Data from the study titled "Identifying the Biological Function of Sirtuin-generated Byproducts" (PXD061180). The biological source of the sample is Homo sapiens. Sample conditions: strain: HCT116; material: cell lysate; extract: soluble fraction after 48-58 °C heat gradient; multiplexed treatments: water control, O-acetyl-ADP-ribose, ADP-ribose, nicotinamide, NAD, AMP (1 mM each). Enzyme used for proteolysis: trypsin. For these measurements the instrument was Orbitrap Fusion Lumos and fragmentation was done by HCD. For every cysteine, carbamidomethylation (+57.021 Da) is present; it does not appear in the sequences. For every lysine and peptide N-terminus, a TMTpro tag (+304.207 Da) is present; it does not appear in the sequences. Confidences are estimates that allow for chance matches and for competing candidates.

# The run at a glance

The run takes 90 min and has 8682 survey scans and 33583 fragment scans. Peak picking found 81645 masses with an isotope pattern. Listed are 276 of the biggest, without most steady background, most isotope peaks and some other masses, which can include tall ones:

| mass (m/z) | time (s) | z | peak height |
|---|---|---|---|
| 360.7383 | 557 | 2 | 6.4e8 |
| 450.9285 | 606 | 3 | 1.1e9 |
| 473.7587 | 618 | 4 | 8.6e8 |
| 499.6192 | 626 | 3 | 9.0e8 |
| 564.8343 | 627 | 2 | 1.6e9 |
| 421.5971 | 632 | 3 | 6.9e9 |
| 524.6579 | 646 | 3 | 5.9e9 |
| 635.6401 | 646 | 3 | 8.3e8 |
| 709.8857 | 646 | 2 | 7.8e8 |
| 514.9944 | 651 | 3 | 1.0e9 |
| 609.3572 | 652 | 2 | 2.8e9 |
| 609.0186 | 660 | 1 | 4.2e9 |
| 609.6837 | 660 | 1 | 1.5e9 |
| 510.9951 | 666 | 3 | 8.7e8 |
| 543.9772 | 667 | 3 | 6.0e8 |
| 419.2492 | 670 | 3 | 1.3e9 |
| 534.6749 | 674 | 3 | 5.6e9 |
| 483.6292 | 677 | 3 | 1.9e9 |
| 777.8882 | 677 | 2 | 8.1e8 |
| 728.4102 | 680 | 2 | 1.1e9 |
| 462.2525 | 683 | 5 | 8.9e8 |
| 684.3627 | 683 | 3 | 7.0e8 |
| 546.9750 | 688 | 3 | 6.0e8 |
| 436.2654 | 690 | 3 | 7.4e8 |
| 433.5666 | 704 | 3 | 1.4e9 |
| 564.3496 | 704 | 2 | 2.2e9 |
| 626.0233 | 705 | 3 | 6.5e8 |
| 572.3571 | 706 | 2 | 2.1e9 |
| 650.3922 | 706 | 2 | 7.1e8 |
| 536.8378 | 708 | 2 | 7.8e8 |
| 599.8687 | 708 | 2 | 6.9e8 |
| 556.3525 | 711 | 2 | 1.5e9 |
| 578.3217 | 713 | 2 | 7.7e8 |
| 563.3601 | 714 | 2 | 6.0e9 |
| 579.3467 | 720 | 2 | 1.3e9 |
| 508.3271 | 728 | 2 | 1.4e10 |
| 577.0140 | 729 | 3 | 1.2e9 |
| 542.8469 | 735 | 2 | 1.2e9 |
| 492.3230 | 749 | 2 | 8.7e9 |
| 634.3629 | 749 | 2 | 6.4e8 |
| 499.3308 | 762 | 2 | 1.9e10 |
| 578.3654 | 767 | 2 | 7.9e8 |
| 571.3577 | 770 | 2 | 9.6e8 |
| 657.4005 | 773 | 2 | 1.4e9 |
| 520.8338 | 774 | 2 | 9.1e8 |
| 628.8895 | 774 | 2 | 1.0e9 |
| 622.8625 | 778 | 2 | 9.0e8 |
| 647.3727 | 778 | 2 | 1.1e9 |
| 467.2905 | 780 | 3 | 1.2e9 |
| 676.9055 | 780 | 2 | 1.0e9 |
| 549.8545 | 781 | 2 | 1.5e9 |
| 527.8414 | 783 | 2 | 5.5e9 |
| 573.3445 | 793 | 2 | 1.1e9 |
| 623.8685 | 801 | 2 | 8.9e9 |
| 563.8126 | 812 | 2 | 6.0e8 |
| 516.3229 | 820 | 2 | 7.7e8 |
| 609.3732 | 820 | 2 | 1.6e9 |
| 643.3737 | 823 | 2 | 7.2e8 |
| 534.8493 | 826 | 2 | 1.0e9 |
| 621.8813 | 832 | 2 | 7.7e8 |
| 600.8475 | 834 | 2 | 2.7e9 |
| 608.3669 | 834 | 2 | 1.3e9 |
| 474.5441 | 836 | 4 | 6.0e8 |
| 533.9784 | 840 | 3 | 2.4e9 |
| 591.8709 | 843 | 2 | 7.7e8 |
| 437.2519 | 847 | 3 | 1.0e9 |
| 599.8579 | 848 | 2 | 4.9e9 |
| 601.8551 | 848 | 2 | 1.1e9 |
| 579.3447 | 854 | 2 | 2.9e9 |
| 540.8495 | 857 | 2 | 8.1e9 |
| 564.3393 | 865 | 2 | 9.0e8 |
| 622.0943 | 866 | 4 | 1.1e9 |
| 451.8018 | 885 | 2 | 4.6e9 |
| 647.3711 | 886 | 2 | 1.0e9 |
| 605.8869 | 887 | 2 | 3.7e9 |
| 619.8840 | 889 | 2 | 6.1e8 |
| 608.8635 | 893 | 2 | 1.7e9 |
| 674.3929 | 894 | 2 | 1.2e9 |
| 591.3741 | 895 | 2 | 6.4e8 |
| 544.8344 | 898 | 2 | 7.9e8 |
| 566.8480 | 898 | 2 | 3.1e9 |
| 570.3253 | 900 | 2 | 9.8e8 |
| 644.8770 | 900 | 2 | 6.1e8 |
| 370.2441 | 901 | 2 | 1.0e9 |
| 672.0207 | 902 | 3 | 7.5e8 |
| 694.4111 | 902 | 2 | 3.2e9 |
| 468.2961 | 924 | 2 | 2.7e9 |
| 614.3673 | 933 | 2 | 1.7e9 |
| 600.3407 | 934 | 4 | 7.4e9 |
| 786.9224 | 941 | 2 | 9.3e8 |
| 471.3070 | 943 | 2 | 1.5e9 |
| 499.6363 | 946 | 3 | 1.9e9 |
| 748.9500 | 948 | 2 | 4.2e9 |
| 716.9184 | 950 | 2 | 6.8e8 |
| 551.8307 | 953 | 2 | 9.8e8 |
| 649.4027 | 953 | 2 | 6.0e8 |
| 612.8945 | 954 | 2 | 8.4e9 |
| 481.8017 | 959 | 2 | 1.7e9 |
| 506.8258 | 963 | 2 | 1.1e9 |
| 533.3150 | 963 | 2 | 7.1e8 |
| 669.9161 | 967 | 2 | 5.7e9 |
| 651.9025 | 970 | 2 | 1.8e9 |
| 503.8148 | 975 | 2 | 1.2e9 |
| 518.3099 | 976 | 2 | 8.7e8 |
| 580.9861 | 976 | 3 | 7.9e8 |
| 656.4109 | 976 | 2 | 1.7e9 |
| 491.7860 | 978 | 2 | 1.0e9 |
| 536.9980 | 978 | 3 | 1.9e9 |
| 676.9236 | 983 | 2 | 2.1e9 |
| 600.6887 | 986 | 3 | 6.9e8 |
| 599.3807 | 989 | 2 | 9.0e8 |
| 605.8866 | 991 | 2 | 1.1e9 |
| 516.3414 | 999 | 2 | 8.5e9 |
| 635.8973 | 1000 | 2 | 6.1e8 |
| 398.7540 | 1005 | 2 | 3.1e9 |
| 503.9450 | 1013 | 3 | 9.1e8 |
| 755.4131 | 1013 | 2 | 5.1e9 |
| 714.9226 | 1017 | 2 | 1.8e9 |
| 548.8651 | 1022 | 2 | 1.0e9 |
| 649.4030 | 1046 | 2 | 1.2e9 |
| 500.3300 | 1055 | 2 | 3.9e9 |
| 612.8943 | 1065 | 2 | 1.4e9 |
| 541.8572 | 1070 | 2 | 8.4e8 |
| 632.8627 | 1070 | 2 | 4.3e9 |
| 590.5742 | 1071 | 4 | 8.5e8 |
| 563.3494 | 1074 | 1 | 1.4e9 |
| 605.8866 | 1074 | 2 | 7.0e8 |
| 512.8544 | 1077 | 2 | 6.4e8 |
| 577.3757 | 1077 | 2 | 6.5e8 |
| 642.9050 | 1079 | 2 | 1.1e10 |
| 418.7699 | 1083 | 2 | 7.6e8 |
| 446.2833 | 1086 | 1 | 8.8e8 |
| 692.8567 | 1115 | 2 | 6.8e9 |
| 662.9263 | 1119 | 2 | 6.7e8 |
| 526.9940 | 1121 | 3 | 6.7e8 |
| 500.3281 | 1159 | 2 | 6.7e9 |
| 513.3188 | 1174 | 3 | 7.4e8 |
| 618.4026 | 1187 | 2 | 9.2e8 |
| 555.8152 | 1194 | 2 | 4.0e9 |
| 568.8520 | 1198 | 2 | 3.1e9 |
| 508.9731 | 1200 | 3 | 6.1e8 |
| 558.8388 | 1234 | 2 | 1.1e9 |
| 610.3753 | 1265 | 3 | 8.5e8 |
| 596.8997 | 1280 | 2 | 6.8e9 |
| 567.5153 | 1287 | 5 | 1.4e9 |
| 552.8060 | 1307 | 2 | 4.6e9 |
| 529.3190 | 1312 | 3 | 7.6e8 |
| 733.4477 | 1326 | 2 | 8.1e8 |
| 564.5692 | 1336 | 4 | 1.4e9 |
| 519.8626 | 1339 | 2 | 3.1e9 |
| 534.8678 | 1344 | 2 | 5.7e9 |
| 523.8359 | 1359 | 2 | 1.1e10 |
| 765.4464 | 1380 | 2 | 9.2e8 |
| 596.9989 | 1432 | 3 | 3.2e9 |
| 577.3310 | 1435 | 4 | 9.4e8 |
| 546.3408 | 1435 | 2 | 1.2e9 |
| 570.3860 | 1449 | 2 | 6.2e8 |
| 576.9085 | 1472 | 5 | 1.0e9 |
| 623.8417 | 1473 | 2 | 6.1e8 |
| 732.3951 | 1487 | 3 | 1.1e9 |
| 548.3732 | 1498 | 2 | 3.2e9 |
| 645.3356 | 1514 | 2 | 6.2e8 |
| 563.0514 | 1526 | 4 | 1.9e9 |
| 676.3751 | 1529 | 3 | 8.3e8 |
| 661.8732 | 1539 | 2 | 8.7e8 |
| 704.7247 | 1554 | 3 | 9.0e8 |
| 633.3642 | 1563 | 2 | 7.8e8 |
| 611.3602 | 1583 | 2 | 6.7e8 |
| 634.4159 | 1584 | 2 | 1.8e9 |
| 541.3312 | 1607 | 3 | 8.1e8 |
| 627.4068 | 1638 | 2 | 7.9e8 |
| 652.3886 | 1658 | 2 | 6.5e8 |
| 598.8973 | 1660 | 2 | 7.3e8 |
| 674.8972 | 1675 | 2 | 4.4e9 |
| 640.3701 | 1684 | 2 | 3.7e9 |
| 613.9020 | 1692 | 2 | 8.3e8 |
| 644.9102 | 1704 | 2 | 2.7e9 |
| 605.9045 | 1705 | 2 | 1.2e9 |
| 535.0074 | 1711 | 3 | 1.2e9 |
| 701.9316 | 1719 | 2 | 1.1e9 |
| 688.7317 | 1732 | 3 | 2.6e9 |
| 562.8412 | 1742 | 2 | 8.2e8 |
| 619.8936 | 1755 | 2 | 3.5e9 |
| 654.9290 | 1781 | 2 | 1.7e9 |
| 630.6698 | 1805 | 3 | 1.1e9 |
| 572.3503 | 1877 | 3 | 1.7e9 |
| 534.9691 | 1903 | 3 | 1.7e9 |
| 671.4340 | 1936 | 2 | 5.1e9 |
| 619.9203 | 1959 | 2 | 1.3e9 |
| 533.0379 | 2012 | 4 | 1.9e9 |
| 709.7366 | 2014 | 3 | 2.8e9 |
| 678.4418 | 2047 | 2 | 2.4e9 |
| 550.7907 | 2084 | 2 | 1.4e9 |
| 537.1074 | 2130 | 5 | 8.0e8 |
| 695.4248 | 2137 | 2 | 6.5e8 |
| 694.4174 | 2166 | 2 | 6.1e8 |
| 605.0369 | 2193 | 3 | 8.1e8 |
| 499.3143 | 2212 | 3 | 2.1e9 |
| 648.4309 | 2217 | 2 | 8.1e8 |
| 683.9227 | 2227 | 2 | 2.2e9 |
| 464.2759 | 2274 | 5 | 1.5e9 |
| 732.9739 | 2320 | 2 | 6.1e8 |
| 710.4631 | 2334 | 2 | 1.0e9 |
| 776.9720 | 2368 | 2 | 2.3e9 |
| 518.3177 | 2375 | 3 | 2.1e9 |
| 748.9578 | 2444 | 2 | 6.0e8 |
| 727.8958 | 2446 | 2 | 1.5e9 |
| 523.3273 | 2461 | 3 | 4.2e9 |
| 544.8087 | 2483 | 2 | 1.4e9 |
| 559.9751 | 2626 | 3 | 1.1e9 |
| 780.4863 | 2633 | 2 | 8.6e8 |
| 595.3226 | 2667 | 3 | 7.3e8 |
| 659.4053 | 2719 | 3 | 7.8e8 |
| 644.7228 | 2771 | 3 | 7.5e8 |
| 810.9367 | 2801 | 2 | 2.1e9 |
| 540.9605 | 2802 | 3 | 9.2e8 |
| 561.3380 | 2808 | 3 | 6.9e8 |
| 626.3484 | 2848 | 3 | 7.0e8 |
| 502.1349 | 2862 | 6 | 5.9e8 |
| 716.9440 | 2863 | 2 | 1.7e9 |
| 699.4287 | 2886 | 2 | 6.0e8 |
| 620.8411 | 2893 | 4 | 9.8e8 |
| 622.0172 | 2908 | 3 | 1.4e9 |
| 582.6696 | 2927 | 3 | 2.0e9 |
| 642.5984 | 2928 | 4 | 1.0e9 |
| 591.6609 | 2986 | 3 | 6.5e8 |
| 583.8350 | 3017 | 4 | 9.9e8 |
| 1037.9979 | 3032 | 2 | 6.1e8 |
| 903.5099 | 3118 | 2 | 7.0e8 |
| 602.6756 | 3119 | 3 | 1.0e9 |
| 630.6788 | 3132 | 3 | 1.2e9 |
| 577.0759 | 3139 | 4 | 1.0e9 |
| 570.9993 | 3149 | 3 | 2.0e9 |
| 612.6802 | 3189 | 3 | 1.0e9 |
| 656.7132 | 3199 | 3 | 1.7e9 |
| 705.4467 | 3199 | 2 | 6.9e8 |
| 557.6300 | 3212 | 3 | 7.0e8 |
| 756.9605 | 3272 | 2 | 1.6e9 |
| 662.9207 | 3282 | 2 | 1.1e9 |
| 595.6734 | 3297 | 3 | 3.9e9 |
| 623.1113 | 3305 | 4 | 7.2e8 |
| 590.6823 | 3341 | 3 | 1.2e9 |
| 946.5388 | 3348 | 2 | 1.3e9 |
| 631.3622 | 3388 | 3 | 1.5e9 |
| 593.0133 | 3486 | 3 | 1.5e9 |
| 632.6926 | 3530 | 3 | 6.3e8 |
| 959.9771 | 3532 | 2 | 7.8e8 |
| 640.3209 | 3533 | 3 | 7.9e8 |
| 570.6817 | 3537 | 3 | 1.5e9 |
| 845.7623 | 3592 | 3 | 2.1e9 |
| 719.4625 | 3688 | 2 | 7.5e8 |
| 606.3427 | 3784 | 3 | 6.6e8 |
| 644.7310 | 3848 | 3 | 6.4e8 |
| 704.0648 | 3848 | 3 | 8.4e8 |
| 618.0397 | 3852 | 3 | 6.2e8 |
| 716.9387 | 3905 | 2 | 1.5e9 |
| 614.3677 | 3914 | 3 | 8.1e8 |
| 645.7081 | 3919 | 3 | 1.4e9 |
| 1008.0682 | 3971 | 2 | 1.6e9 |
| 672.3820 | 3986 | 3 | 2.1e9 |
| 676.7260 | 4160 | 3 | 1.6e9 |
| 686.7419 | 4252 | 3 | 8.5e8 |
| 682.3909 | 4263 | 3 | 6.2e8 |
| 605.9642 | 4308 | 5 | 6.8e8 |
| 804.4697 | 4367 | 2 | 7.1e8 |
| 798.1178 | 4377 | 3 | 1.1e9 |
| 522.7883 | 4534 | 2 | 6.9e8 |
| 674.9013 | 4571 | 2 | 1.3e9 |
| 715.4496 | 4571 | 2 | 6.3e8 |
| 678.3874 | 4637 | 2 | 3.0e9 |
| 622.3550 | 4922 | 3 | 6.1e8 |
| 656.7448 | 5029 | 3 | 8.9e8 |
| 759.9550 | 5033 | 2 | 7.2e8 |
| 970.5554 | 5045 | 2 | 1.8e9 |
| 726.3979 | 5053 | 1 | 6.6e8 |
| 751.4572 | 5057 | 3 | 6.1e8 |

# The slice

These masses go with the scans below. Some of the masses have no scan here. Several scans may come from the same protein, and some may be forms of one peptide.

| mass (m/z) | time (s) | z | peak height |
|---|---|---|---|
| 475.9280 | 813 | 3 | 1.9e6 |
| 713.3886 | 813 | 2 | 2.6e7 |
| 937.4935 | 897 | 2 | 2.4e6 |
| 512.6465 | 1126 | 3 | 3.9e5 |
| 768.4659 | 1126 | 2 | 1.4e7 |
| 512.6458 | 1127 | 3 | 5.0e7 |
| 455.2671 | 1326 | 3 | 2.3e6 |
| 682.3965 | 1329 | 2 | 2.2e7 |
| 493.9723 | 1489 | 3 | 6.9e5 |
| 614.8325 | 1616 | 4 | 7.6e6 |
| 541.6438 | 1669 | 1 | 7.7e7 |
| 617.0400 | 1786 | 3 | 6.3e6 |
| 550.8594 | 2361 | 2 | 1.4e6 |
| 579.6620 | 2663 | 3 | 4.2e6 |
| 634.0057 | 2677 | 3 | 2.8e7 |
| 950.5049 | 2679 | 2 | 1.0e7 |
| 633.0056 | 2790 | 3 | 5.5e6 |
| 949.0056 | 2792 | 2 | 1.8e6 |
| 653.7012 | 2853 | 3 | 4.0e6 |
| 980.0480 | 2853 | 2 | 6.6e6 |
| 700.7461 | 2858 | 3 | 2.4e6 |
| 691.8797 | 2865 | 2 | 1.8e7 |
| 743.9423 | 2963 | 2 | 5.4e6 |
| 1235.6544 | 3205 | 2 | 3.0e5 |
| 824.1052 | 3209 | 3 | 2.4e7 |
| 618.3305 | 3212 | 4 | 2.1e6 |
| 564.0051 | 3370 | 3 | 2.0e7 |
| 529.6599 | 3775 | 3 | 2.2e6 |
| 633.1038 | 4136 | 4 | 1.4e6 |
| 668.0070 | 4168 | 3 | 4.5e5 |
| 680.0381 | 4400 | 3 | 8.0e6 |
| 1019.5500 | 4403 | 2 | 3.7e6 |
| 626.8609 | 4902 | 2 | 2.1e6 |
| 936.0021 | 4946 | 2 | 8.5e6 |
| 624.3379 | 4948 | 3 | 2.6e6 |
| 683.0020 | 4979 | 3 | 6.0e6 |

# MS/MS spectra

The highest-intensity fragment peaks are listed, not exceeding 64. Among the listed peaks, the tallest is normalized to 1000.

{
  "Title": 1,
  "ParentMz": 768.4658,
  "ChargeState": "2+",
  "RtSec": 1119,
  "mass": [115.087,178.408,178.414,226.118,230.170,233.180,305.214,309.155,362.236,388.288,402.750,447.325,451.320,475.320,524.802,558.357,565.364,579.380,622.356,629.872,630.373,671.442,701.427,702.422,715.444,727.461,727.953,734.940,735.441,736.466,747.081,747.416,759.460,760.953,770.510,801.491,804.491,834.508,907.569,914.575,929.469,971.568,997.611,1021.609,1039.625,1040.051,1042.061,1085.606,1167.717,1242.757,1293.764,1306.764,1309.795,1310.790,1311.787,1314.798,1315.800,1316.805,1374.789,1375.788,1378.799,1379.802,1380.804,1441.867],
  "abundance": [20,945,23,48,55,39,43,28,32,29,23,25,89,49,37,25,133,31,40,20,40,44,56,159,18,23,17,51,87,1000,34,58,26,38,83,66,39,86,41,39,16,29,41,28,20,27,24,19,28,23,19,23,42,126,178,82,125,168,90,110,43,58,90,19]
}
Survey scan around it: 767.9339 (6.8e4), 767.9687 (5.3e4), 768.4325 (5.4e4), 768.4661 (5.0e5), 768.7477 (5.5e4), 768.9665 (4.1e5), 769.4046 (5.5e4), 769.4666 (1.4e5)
Peak annotations:
y1: 451.320
y2: 565.364
y3: 702.422
y4: 801.491
y5: 914.575
b1: 362.236
b2: 475.320
b3: 622.356
b4: 735.441
b5: 834.508
b6: 971.568
b7: 1085.606
y6-64: 997.611
b3-64: 558.357
b4-64: 671.442
b5-64: 770.510
b6-64: 907.569
b7-64: 1021.609
a2: 447.325
precursor-64(2+): 736.466
precursor-18(2+): 759.460
intact tag: 305.214
Sequence: GLM(ox)LVHNK, confident, 99%

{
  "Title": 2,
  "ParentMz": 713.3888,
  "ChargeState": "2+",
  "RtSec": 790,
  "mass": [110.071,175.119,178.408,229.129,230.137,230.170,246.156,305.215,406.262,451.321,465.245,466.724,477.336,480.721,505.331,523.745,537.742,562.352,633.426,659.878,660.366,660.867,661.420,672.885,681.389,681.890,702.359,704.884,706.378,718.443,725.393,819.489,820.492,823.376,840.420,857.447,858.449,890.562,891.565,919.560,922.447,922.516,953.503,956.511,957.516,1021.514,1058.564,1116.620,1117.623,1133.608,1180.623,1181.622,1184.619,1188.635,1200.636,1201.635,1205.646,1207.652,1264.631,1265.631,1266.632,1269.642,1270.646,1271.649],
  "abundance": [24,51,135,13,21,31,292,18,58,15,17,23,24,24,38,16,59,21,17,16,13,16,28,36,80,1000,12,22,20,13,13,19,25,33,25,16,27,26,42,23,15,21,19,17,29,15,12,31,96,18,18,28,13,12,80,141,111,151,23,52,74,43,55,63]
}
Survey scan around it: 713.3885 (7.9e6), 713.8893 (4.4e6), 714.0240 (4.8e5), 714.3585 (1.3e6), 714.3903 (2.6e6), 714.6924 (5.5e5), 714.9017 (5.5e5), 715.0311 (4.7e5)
Peak annotations:
y1: 175.119
y2: 246.156
b1: 406.262
b2: 505.331
b3: 562.352
b4: 661.420
b5: 718.443
b6: 819.489
b9: 1180.623
y2-17: 229.129
y9-64: 857.447
y10-64: 956.511
b9-64: 1116.620
a2: 477.336
a4: 633.426
precursor-64(2+): 681.389
intact tag: 305.215
Sequence: TVGVGTVM(ox)DAR, confident, 99%

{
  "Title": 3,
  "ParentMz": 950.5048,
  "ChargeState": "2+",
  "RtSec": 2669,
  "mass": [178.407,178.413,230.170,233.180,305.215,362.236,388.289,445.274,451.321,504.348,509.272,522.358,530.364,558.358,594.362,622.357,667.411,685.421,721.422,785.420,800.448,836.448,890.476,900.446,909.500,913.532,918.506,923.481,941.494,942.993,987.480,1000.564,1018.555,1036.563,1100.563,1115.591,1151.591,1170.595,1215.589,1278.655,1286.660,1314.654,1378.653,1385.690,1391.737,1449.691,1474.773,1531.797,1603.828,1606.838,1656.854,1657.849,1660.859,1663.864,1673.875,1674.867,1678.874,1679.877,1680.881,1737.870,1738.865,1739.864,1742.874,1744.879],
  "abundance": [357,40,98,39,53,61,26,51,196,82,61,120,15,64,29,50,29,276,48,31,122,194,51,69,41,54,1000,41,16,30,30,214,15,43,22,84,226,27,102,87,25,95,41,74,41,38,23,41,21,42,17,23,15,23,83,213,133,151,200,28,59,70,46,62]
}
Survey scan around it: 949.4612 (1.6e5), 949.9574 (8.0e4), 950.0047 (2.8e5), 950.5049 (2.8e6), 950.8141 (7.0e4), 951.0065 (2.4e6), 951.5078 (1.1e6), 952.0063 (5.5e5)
Peak annotations:
y1: 451.321
y2: 522.358
y3: 685.421
y4: 800.448
y5: 913.532
y6: 1000.564
y7: 1115.591
y8: 1278.655
y9: 1391.737
b1: 362.236
b2: 509.272
b3: 622.357
b4: 785.420
b5: 900.446
b6: 987.480
b7: 1100.563
b8: 1215.589
b9: 1378.653
b10: 1449.691
y2-18: 504.348
y3-18: 667.411
y10-64: 1474.773
b2-64: 445.274
b3-64: 558.358
b4-64: 721.422
b5-64: 836.448
b6-64: 923.481
b7-64: 1036.563
b8-64: 1151.591
b9-64: 1314.654
b10-64: 1385.690
a3: 594.362
precursor-64(2+): 918.506
precursor-18(2+): 941.494
intact tag: 305.215
Sequence: GM(ox)IYDSLDYAK, confident, 99%

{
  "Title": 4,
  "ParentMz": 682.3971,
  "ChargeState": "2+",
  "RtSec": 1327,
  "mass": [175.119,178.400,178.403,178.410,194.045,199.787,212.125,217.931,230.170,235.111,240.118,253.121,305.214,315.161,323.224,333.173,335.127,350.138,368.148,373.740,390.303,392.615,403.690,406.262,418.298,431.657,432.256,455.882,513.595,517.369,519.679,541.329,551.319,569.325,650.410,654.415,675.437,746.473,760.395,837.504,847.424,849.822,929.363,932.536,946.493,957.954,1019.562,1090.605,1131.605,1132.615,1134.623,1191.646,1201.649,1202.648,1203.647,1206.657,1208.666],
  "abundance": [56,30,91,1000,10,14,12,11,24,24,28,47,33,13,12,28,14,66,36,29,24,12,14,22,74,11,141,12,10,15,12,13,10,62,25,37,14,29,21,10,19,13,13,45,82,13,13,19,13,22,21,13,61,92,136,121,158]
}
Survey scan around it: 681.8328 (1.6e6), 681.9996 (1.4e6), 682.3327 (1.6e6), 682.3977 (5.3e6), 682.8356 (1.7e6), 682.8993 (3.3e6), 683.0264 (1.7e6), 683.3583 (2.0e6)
Peak annotations:
y1: 175.119
y4: 432.256
y8: 760.395
y9: 847.424
y10: 946.493
b1: 418.298
b2: 517.369
b4: 675.437
b5: 746.473
b7: 932.536
b8: 1019.562
b9: 1090.605
a1: 390.303
intact tag: 305.214
Sequence: IVSAAADSAVR, confident, 99%

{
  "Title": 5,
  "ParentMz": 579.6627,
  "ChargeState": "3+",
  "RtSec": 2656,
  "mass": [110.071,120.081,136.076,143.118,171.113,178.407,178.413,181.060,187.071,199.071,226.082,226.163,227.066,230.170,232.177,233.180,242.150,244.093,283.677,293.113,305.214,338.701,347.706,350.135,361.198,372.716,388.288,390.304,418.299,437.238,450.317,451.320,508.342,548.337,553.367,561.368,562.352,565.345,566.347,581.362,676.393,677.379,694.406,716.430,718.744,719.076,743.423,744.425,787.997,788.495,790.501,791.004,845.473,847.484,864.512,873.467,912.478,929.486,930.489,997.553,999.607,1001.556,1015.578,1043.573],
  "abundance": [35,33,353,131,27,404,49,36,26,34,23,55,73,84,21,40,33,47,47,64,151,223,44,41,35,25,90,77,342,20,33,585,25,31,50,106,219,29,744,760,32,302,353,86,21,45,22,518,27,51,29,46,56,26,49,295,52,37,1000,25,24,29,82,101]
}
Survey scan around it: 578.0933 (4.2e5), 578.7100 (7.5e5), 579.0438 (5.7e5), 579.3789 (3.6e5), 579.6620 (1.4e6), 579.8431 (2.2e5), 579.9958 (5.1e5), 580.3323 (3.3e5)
Peak annotations:
y1: 451.320
y1(2+): 226.163
y2: 566.347
y2(2+): 283.677
y3: 694.406
y3(2+): 347.706
y5: 864.512
b1: 418.299
b2: 581.362
b3: 744.425
b4: 873.467
b5: 930.489
b6: 1043.573
y2-18: 548.337
y3-18: 676.393
y3-17: 677.379
y3-18(2+): 338.701
y5-17: 847.484
b5-18: 912.478
a1: 390.304
a2: 553.367
a3: 716.430
a4: 845.473
a6: 1015.578
int(GL-28): 143.118
int(GL): 171.113
int(EG): 187.071
int(LQ): 242.150
int(QD): 244.093
int(YE): 293.113
int(YEG): 350.135
Y immonium: 136.076
intact tag: 305.214
Sequence: LYYEGLQDK, confident, 99%

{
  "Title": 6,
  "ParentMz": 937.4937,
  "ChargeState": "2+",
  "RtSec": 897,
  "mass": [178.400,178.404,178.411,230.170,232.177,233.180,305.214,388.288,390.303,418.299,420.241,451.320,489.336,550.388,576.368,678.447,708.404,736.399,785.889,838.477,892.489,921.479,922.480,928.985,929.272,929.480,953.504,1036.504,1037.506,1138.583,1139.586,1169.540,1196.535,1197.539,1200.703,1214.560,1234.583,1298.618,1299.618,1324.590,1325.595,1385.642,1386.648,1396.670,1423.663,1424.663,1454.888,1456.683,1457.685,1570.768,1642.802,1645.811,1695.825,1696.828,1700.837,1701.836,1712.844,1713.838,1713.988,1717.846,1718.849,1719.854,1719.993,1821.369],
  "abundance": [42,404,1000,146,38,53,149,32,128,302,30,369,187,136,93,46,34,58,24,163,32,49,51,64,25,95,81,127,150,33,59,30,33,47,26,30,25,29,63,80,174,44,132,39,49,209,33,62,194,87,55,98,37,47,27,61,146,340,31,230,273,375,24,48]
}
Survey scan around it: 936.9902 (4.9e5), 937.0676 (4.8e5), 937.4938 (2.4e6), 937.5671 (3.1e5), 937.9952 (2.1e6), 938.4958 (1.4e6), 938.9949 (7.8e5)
Peak annotations:
y1: 451.320
y2: 550.388
y3: 678.447
y4: 838.477
y5: 953.504
y7: 1138.583
y8: 1298.618
y9: 1385.642
y10: 1456.683
b1: 418.299
b2: 489.336
b3: 576.368
b4: 736.399
b6: 921.479
b7: 1036.504
b8: 1196.535
b9: 1324.590
b10: 1423.663
a1: 390.303
a4: 708.404
precursor-17(2+): 928.985
intact tag: 305.214
b6+i: 922.480
precursor-17(2+)+i: 929.480
b7+i: 1037.506
b8+i: 1197.539
Sequence: LASCGQDCQVK, confident, 99%

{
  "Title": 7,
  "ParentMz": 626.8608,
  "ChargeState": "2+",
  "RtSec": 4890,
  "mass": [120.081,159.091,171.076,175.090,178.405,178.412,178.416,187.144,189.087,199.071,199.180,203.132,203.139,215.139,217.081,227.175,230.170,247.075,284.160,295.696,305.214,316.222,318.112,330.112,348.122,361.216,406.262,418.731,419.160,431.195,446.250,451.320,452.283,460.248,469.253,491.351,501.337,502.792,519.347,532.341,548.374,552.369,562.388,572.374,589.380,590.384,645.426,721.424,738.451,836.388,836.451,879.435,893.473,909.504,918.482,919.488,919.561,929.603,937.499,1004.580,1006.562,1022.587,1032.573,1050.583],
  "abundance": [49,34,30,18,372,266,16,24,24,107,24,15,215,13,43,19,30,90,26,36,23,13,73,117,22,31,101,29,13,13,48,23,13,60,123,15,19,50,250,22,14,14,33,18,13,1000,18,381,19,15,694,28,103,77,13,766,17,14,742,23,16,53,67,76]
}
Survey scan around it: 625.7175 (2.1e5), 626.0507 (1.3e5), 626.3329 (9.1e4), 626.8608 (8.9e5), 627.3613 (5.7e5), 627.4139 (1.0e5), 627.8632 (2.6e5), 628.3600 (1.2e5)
Peak annotations:
y2: 203.139
y3: 316.222
b1: 406.262
b2: 519.347
b3: 590.384
b4: 721.424
b5: 836.451
b6: 937.499
b7: 1050.583
b2-18: 501.337
b3-18: 572.374
b6-18: 919.488
b7-18: 1032.573
a2: 491.351
a3: 562.388
a6: 909.504
a7: 1022.587
int(TI-28): 187.144
int(DT-28): 189.087
int(DT-18): 199.071
int(IL-28): 199.180
int(TI): 215.139
int(DT): 217.081
int(IL): 227.175
int(MD): 247.075
int(AMD): 318.112
int(MDT-18): 330.112
int(MDT): 348.122
int(AMDT): 419.160
int(LAMD): 431.195
intact tag: 305.214
Sequence: TLAMDTILA, confident, 99%

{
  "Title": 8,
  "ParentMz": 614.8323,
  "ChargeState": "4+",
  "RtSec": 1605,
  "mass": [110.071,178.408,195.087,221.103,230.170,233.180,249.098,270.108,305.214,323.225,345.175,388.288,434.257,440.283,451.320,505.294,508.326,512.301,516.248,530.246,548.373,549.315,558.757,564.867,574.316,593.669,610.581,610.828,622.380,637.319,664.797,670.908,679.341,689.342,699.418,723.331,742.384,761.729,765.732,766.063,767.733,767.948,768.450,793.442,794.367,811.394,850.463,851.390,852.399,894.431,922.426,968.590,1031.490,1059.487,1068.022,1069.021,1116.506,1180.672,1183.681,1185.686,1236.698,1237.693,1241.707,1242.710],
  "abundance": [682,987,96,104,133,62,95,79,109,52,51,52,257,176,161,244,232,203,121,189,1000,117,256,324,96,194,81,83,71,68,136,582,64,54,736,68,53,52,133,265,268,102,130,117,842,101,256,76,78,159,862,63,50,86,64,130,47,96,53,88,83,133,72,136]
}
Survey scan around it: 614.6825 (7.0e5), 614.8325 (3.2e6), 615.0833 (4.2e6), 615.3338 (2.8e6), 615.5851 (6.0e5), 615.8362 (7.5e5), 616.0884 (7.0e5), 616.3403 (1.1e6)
Peak annotations: nothing assigned
Sequence: none found

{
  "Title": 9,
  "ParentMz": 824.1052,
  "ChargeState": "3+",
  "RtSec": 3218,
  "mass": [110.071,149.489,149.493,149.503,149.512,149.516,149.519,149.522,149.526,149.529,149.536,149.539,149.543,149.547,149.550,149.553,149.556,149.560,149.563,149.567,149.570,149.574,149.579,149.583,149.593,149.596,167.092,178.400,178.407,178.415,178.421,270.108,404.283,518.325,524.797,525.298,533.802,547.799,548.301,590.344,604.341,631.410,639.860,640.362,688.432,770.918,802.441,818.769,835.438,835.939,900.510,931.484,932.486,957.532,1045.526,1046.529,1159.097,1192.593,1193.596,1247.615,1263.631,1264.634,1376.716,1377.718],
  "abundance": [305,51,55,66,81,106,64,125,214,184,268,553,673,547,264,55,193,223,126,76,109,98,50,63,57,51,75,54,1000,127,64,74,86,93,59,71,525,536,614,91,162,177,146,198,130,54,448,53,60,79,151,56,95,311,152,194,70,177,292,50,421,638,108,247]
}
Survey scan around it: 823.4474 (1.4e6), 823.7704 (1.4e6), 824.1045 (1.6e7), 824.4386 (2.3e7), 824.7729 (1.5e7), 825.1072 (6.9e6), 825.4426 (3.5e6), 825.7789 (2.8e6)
Peak annotations:
y8: 802.441
y9: 931.484
y10: 1045.526
y11: 1192.593
y12: 1263.631
y13: 1376.716
b1: 404.283
b3: 518.325
b4: 631.410
b5: 688.432
b7: 900.510
b8: 957.532
b9(2+): 547.799
b10(2+): 604.341
b11(2+): 639.860
int(GPD): 270.108
H immonium: 110.071
b9(2+)+i: 548.301
b11(2+)+i: 640.362
y10+i: 1046.529
y12+i: 1264.634
Sequence: VGGIGPDGHIAFNEPGSSLVSR, confident, 99%

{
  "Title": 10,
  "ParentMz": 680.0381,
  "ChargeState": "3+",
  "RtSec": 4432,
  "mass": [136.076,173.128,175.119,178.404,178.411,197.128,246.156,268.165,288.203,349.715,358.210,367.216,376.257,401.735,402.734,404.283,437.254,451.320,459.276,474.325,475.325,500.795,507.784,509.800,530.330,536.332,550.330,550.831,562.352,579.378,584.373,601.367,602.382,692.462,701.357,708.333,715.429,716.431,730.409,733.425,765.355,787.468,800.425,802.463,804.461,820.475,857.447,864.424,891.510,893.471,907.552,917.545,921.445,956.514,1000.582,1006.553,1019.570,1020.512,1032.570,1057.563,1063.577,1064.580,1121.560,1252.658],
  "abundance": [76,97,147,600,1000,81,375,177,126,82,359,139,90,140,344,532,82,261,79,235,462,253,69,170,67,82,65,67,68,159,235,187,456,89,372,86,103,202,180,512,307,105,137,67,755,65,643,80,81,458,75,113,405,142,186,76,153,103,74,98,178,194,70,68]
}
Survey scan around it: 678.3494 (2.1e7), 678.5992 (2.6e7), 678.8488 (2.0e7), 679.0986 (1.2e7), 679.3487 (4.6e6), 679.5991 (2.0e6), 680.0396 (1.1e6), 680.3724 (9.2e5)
Peak annotations:
y1: 175.119
y2: 246.156
y6: 708.333
y7: 765.355
y8: 864.424
y9: 921.445
y10: 1020.512
y11: 1121.560
b1: 404.283
b3: 602.382
b4: 733.425
b5: 804.461
b6: 917.545
y7-64: 701.357
y8-64: 800.425
y9-64: 857.447
y10-64: 956.514
y11-64: 1057.563
b3-18: 584.373
b7-18: 1000.582
Sequence: VPTMALTVGVGTVM(ox)DAR, confident, 99%

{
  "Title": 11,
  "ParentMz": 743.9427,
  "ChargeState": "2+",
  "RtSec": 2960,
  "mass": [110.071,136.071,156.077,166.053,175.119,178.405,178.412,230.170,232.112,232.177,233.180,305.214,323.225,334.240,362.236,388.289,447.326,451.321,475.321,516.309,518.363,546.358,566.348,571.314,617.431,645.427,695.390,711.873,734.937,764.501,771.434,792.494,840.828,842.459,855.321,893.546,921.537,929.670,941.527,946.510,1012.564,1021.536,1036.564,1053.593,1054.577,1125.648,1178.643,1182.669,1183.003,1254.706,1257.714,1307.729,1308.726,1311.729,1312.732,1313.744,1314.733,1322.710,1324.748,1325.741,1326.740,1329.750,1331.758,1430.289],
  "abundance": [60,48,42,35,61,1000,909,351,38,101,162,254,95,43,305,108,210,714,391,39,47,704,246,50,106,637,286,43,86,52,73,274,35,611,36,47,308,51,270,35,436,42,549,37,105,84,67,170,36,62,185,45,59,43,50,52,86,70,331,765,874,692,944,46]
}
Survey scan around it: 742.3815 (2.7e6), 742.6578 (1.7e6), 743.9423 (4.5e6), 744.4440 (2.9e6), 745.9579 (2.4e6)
Peak annotations:
y1: 451.321
y2: 566.348
y3: 695.390
y4: 842.459
y5: 941.527
y6: 1012.564
y7: 1125.648
b1: 362.236
b2: 475.321
b3: 546.358
b4: 645.427
b5: 792.494
b6: 921.537
b7: 1036.564
a1: 334.240
a2: 447.326
a3: 518.363
a4: 617.431
a5: 764.501
a6: 893.546
precursor-18(2+): 734.937
intact tag: 305.214
Sequence: GIAVFEDK, confident, 99%

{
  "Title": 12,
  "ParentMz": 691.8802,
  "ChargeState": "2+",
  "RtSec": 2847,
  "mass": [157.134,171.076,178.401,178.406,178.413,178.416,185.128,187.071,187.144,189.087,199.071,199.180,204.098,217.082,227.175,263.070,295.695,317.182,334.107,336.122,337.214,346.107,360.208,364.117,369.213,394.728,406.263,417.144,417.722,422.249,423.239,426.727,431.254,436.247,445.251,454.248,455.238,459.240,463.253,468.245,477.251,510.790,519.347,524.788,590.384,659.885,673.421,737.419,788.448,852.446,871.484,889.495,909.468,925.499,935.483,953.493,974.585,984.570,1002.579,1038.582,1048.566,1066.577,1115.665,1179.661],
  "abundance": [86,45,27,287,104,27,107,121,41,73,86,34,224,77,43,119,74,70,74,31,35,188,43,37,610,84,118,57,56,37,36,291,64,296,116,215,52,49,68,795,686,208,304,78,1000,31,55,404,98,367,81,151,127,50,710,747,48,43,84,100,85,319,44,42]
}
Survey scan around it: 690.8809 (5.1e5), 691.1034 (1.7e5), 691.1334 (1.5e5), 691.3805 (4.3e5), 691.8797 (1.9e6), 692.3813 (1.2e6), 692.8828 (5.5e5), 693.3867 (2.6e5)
Relative to scan 7, the neutral mass is about 130.04 Da heavier. Recurring here: scan 7's b1, b2 and b3.
Peak annotations:
y2: 204.098
y3: 317.182
b1: 406.263
b2: 519.347
b3: 590.384
b4: 737.419
b5: 852.446
b6: 953.493
b7: 1066.577
b8: 1179.661
y2-17: 187.071
b4-64: 673.421
b5-64: 788.448
b6-64: 889.495
b6-18: 935.483
b7-64: 1002.579
b7-18: 1048.566
b8-64: 1115.665
a6: 925.499
a7: 1038.582
precursor-64(2+): 659.885
int(LA-28): 157.134
int(LA): 185.128
int(DT-28): 189.087
int(DT-18): 199.071
int(IL-28): 199.180
int(DT): 217.082
int(IL): 227.175
int(M(ox)D): 263.070
int(AM(ox)D): 334.107
int(M(ox)DT-18): 346.107
int(M(ox)DT): 364.117
Sequence: TLAM(ox)DTILAN, confident, 99%

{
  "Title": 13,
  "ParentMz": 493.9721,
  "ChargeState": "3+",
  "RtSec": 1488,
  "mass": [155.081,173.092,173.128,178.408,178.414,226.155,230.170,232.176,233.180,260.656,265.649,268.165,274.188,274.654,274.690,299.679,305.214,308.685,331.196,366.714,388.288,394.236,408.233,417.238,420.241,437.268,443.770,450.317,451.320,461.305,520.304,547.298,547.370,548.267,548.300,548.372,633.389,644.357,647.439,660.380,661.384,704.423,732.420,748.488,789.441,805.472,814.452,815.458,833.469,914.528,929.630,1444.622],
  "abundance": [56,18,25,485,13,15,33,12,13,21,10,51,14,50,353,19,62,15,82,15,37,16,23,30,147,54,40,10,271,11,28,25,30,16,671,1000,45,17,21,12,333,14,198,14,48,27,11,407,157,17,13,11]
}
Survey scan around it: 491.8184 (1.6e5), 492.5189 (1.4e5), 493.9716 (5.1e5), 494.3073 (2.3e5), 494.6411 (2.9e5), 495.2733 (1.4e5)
Peak annotations:
y1: 451.320
y2: 548.372
y2(2+): 274.690
y3: 647.439
y4: 748.488
b1: 420.241
b2: 548.300
b3: 661.384
b4: 732.420
b5: 833.469
b3-17: 644.357
b5-18: 815.458
b6-18: 914.528
a2: 520.304
a3: 633.389
a4: 704.423
a5: 805.472
int(AT-18): 155.081
int(AT): 173.092
intact tag: 305.214
Sequence: DQLATVPK, confident, 99%

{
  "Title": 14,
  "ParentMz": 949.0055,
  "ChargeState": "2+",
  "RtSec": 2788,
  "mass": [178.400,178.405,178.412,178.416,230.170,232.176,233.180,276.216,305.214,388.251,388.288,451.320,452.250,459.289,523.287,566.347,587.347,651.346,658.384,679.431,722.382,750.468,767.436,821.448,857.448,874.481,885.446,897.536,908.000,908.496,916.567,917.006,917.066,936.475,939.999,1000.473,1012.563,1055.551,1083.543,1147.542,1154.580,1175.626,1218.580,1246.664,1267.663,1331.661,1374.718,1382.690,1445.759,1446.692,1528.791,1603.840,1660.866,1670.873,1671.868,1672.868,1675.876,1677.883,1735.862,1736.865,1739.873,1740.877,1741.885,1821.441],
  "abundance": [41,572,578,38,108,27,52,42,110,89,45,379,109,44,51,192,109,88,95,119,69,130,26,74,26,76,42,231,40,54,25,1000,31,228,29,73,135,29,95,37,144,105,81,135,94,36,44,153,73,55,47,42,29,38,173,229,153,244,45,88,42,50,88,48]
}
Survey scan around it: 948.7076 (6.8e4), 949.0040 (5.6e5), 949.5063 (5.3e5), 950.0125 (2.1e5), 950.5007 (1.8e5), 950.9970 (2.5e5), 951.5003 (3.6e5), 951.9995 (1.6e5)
Peak annotations:
y1: 451.320
y2: 566.347
y3: 679.431
y4: 750.468
y5: 897.536
y6: 1012.563
y7: 1175.626
y8: 1246.664
y9: 1374.718
y10: 1445.759
b1: 452.250
b2: 523.287
b3: 651.346
b4: 722.382
b5: 885.446
b6: 1000.473
b7: 1147.542
b8: 1218.580
b9: 1331.661
b10: 1446.692
b2-64: 459.289
b3-64: 587.347
b4-64: 658.384
b5-64: 821.448
b6-64: 936.475
b7-64: 1083.543
b8-64: 1154.580
b9-64: 1267.663
b10-64: 1382.690
a5: 857.448
precursor-64(2+): 917.006
precursor-18(2+): 939.999
intact tag: 305.214
Sequence: M(ox)AQAYDFALDK, confident, 99%

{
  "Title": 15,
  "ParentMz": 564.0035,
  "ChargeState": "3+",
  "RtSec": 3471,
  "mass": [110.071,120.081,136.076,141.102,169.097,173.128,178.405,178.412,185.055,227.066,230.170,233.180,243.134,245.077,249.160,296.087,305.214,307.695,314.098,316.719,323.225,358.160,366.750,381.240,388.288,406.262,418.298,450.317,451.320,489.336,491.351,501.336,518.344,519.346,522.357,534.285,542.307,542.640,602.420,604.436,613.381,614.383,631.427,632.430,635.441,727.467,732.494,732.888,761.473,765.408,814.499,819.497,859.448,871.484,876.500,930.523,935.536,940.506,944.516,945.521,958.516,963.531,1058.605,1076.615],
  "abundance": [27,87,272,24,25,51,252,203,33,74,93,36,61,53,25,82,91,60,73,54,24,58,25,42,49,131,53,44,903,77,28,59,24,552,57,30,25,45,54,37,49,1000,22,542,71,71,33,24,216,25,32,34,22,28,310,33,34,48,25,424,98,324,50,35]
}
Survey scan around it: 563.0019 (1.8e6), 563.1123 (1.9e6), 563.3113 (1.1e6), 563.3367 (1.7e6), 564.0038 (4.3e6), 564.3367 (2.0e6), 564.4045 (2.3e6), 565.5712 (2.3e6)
Peak annotations:
y1: 451.320
y2: 614.383
y2(2+): 307.695
y3: 727.467
y4: 814.499
b1: 406.262
b2: 519.346
b3: 632.430
b4: 761.473
b5: 876.500
b6: 963.531
b7: 1076.615
b2-18: 501.336
b6-18: 945.521
b7-18: 1058.605
a2: 491.351
a3: 604.436
a6: 935.536
int(ED-18): 227.066
int(LE): 243.134
int(ED): 245.077
int(LED): 358.160
Y immonium: 136.076
intact tag: 305.214
Sequence: TILEDSLYK, confident, 99%

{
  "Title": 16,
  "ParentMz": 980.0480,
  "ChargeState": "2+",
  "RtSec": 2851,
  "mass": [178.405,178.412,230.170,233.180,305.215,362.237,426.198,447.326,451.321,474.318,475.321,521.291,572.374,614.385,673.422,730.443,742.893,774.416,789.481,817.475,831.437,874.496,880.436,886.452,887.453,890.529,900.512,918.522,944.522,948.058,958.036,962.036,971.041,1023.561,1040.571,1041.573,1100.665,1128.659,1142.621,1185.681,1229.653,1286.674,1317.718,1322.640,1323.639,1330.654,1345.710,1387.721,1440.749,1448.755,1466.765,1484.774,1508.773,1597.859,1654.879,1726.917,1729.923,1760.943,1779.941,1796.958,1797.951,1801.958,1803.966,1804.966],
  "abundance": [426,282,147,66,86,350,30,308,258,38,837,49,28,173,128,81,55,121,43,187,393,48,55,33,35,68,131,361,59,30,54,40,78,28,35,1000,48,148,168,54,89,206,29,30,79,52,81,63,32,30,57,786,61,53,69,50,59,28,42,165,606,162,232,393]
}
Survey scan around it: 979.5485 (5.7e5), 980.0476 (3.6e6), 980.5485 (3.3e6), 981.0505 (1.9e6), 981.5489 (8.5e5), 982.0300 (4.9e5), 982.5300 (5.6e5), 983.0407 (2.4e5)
Peak annotations:
y1: 451.321
y2: 614.385
y3: 774.416
y4: 831.437
y5: 944.522
y6: 1041.573
y6(2+): 521.291
y7: 1142.621
y8: 1229.653
y9: 1286.674
y10: 1387.721
y11: 1484.774
y11(2+): 742.893
y12: 1597.859
b1: 362.237
b2: 475.321
b3: 572.374
b4: 673.422
b5: 730.443
b6: 817.475
b7: 918.522
b9: 1128.659
b10: 1185.681
b11: 1345.710
b12: 1508.773
y11-18: 1466.765
b7-18: 900.512
a2: 447.326
a6: 789.481
a7: 890.529
a9: 1100.665
a11: 1317.718
precursor-18(2+): 971.041
intact tag: 305.215
Sequence: GLPTGSTPLGCYK, confident, 99%

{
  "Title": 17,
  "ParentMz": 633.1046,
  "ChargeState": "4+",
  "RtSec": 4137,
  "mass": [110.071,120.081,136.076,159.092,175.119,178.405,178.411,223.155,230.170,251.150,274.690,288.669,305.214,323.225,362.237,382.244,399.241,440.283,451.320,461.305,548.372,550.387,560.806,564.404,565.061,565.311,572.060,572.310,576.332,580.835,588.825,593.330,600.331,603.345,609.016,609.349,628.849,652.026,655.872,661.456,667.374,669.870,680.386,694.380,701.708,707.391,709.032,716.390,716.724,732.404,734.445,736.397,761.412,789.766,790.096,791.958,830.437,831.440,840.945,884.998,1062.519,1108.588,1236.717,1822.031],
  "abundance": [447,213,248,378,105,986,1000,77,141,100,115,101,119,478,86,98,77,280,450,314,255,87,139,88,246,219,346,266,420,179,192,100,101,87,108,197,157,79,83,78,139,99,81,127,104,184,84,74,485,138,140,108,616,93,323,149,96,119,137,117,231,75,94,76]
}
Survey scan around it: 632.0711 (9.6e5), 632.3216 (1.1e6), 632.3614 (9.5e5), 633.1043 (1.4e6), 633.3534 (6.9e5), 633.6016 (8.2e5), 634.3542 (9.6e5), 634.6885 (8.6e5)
Peak annotations: nothing assigned
Sequence: unknown

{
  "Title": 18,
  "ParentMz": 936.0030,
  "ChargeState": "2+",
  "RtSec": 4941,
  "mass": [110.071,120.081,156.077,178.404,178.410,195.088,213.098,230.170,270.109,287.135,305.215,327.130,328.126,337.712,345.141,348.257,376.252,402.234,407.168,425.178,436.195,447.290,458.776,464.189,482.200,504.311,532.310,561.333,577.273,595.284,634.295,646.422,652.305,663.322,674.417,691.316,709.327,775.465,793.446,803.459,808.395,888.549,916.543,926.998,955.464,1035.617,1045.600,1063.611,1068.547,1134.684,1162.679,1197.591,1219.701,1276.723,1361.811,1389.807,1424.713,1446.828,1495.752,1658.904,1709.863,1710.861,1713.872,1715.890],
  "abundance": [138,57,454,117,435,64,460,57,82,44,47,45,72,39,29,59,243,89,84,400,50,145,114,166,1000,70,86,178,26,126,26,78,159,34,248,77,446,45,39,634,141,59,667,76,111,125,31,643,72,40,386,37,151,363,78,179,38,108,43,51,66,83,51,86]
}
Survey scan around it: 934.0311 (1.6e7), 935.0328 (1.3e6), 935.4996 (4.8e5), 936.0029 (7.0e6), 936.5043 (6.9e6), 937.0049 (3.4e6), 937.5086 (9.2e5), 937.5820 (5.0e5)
Peak annotations:
y1: 156.077
y2: 213.098
y3: 328.126
y4: 425.178
y5: 482.200
y6: 595.284
y7: 652.305
y8: 709.327
y9: 808.395
y10: 955.464
y11: 1068.547
y12: 1197.591
y15: 1424.713
y16: 1495.752
b1: 376.252
b2: 447.290
b3: 504.311
b4: 561.333
b5: 674.417
b6: 803.459
b7: 916.543
b8: 1063.611
b9: 1162.679
b10: 1219.701
b11: 1276.723
b12: 1389.807
b13: 1446.828
b15: 1658.904
y2-18: 195.088
y4-18: 407.168
y5-18: 464.189
y6-18: 577.273
y7-18: 634.295
y8-18: 691.316
b8-18: 1045.600
a1: 348.257
a5: 646.422
a6: 775.465
a7: 888.549
a8: 1035.617
a9: 1134.684
a12: 1361.811
precursor-18(2+): 926.998
int(GPD): 270.109
int(GPDG): 327.130
H immonium: 110.071
F immonium: 120.081
intact tag: 305.215
Sequence: AAGGIELFVGGIGPDGH, confident, 99%

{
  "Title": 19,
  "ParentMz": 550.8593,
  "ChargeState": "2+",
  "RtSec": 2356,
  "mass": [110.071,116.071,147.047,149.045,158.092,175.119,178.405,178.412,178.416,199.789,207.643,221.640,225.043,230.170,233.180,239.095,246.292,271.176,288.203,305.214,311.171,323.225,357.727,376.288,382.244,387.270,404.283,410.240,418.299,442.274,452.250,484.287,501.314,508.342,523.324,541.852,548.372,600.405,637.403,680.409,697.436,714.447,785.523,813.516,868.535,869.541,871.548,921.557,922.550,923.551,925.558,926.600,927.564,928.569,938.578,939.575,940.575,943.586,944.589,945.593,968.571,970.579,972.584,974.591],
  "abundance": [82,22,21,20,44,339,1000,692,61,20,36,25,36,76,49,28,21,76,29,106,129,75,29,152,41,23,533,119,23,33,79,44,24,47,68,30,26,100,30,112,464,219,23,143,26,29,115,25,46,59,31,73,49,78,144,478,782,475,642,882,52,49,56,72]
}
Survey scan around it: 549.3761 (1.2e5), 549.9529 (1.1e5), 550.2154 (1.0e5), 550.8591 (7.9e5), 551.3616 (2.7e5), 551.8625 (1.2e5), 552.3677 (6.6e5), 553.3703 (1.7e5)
Peak annotations:
y1: 175.119
y2: 288.203
y3: 387.270
y4: 501.314
y6: 697.436
b1: 404.283
b3: 600.405
b4: 714.447
b5: 813.516
b6: 926.600
y1-17: 158.092
y2-17: 271.176
y4-17: 484.287
y6-17: 680.409
a1: 376.288
a5: 785.523
precursor-18(2+): 541.852
int(PVN): 311.171
int(PVNV): 410.240
int(PVNVL): 523.324
intact tag: 305.214
Sequence: VPVNVLR, fairly confident, 95%

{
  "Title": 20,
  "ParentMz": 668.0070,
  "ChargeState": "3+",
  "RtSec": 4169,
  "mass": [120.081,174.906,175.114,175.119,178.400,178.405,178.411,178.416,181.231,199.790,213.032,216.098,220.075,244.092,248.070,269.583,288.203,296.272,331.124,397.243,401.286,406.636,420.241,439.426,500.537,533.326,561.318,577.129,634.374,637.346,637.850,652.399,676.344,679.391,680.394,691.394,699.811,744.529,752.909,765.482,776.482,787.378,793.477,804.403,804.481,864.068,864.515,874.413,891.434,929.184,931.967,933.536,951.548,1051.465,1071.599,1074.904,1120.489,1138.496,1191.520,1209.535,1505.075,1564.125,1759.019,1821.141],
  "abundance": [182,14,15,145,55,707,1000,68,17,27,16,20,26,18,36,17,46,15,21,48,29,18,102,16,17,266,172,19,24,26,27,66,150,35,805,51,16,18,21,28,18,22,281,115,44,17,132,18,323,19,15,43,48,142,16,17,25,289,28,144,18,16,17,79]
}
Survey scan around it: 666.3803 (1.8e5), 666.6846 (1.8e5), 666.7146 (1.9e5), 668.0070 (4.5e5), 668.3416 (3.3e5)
Peak annotations:
y1: 175.119
y2: 288.203
y3: 401.286
y4: 561.318
y5: 676.344
y6: 804.403
y7: 891.434
y8: 1051.465
y9: 1138.496
y10: 1209.535
b1: 420.241
b2: 533.326
b3: 680.394
b4: 793.477
b5: 864.515
b6: 951.548
y6-17: 787.378
y7-17: 874.413
y9-18: 1120.489
y10-18: 1191.520
b6-18: 933.536
a3: 652.399
a4: 765.482
int(SQ): 216.098
int(SC-28): 220.075
int(QD): 244.092
int(SC): 248.070
int(SQD): 331.124
F immonium: 120.081
Sequence: DLFLASCSQDCLIR, confident, 99%

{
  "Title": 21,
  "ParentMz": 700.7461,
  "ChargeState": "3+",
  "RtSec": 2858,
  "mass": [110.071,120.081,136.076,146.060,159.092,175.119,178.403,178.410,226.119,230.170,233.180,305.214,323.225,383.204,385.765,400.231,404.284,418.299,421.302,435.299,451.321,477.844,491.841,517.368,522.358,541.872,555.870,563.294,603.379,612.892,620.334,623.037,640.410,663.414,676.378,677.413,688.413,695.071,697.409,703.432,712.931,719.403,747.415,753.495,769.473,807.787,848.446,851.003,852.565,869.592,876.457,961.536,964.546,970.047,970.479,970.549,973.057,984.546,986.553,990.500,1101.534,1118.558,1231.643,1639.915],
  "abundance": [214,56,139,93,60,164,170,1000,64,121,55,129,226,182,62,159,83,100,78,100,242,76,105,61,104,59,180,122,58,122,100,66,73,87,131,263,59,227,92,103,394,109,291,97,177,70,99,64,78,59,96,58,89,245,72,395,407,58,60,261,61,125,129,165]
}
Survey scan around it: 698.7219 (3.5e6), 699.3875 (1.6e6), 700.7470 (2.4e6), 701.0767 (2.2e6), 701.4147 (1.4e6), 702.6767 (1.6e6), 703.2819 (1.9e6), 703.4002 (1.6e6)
Peak annotations:
y1: 175.119
y3: 400.231
y4: 563.294
y5: 676.378
y6: 747.415
y7: 876.457
y8: 990.500
y9: 1118.558
y10: 1231.643
y14: 1639.915
b4(2+): 385.765
b5: 869.592
b5(2+): 435.299
b6(2+): 491.841
b7(2+): 555.870
b8(2+): 612.892
b9(2+): 677.413
b10(2+): 712.931
b11(2+): 769.473
b12(2+): 851.003
y3-17: 383.204
y9-17: 1101.534
b3-17: 640.410
b4-17: 753.495
b5-17: 852.565
precursor-17(3+): 695.071
int(PQ): 226.119
Y immonium: 136.076
intact tag: 305.214
Sequence: RPVLVLQNEALYPQR, confident, 99%

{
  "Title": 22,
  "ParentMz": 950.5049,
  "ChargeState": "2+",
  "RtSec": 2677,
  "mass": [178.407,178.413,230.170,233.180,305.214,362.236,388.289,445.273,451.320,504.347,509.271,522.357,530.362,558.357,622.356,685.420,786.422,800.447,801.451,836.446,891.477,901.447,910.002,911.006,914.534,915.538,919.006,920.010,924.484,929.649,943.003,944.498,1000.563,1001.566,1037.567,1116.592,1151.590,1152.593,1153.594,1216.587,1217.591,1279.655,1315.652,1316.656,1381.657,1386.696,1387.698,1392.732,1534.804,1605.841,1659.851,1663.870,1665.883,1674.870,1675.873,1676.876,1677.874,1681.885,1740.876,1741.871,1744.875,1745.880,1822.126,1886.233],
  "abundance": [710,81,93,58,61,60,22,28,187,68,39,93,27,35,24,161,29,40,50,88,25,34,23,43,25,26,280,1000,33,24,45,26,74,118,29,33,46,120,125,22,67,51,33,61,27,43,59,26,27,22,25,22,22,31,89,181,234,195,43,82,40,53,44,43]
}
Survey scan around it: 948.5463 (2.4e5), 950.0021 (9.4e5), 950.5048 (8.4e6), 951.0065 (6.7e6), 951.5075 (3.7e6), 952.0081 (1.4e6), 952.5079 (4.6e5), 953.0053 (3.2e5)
Same precursor as scan 3 and at about the same time. The peaks in common include scan 3's b1, b2, b3, y1, y2, y3, y4 and y6.
Peak annotations:
y1: 451.320
y2: 522.357
y3: 685.420
y4: 800.447
y6: 1000.563
b1: 362.236
b2: 509.271
b3: 622.356
y2-18: 504.347
b2-64: 445.273
b3-64: 558.357
b5-64: 836.446
b8-64: 1151.590
intact tag: 305.214
Sequence: GM(ox)IYDSLDYAK, fairly confident, 90%

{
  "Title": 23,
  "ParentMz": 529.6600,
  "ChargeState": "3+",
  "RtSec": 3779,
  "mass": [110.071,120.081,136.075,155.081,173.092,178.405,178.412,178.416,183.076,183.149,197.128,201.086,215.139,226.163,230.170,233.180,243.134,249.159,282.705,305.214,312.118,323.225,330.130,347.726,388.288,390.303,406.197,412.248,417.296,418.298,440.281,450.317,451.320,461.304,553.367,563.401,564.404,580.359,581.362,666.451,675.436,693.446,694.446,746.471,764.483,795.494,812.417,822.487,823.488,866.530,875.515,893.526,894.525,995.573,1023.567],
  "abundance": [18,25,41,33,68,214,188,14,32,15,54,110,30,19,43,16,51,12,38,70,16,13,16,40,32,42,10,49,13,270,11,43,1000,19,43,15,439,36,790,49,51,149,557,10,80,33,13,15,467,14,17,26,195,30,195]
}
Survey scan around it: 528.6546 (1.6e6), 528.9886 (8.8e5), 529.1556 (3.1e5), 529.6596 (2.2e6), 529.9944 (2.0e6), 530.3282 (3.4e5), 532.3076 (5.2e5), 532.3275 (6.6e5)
Peak annotations:
y1: 451.320
y1(2+): 226.163
y2: 564.404
y2(2+): 282.705
y3: 693.446
y4: 764.483
y5: 893.526
b1: 418.298
b2: 581.362
b3: 694.446
b4: 823.488
b5: 894.525
b6: 1023.567
y3-18: 675.436
y4-18: 746.471
y5-18: 875.515
a1: 390.303
a2: 553.367
a3: 666.451
a4: 795.494
a5: 866.530
a6: 995.573
int(EA-28): 173.092
int(EA-18): 183.076
int(EA): 201.086
int(IE-28): 215.139
int(IE): 243.134
int(EAE-18): 312.118
int(EAE): 330.130
int(YIE): 406.197
Y immonium: 136.075
intact tag: 305.214
Sequence: LYIEAEIK, confident, 99%

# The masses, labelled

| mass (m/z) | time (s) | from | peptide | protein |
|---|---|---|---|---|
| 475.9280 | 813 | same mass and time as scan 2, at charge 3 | TVGVGTVM(ox)DAR | GNPDA1 (or a close relative) |
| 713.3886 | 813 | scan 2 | TVGVGTVM(ox)DAR | GNPDA1 (or a close relative) |
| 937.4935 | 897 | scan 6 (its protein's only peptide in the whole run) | LASCGQDCQVK | WDSUB1 (rests on one peptide) |
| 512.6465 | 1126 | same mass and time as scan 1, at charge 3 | GLM(ox)LVHNK | GNPDA1 |
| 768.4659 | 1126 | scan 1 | GLM(ox)LVHNK | GNPDA1 |
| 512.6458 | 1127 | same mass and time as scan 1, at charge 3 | GLM(ox)LVHNK | GNPDA1 |
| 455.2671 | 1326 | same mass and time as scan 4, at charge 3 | IVSAAADSAVR | ELP2 |
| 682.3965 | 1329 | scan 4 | IVSAAADSAVR | ELP2 |
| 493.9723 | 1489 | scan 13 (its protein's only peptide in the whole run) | DQLATVPK | MACF1 (rests on one peptide) |
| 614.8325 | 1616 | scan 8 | unknown | - |
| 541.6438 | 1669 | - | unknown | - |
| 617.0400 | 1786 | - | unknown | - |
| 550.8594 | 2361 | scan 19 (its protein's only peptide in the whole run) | VPVNVLR | RASA2 (rests on one peptide) |
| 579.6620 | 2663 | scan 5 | LYYEGLQDK | HGS |
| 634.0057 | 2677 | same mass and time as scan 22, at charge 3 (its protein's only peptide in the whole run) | GM(ox)IYDSLDYAK | RPS24 (rests on one peptide) |
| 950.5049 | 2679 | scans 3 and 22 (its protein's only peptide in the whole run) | GM(ox)IYDSLDYAK | RPS24 (rests on one peptide) |
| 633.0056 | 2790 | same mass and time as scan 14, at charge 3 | M(ox)AQAYDFALDK | CSTF3 |
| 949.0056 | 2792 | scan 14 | M(ox)AQAYDFALDK | CSTF3 |
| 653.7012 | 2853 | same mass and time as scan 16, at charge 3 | GLPTGSTPLGCYK | GNPDA1 (or a close relative) |
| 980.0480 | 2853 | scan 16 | GLPTGSTPLGCYK | GNPDA1 (or a close relative) |
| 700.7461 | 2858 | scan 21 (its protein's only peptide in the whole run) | RPVLVLQNEALYPQR | GRHL1 (rests on one peptide) |
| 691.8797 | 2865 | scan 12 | TLAM(ox)DTILAN | GNPDA1 (or a close relative) |
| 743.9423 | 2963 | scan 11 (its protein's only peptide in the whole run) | GIAVFEDK | LRP8 (rests on one peptide) |
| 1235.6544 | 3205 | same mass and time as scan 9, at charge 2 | VGGIGPDGHIAFNEPGSSLVSR | GNPDA1 (or a close relative) |
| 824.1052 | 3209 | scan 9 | VGGIGPDGHIAFNEPGSSLVSR | GNPDA1 (or a close relative) |
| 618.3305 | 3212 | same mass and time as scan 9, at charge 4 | VGGIGPDGHIAFNEPGSSLVSR | GNPDA1 (or a close relative) |
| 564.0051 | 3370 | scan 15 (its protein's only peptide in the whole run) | TILEDSLYK | ANAPC4 (rests on one peptide) |
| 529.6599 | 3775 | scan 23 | LYIEAEIK | CSTF3 |
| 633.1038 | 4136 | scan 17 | unknown | - |
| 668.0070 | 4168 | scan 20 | DLFLASCSQDCLIR | ELP2 |
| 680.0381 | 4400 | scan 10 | VPTMALTVGVGTVM(ox)DAR | GNPDA1 (or a close relative) |
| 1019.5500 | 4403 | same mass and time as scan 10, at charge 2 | VPTMALTVGVGTVM(ox)DAR | GNPDA1 (or a close relative) |
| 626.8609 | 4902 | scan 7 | TLAMDTILA | GNPDA1 (or a close relative) |
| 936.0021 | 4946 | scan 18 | AAGGIELFVGGIGPDGH | GNPDA1 |
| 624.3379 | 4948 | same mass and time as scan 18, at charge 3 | AAGGIELFVGGIGPDGH | GNPDA1 |
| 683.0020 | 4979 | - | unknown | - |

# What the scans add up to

- Scans 1, 2, 7, 9, 10, 12, 16 and 18: 8 peptides of Glucosamine-6-phosphate deaminase 1 (GNPDA1, P46926). These scans cover residues 38-50, 127-156, 161-170, 181-197 and 257-264 of its 289 residues. 6 of the peptides could also come from a close relative.
- Scans 4 and 20: 2 peptides of Elongator complex protein 2 (ELP2, Q6IA86). These scans cover residues 130-140 and 221-234 of its 826 residues.
- Scans 14 and 23: 2 peptides of Cleavage stimulation factor subunit 3 (CSTF3, Q12996). These scans cover residues 70-77 and 122-132 of its 717 residues.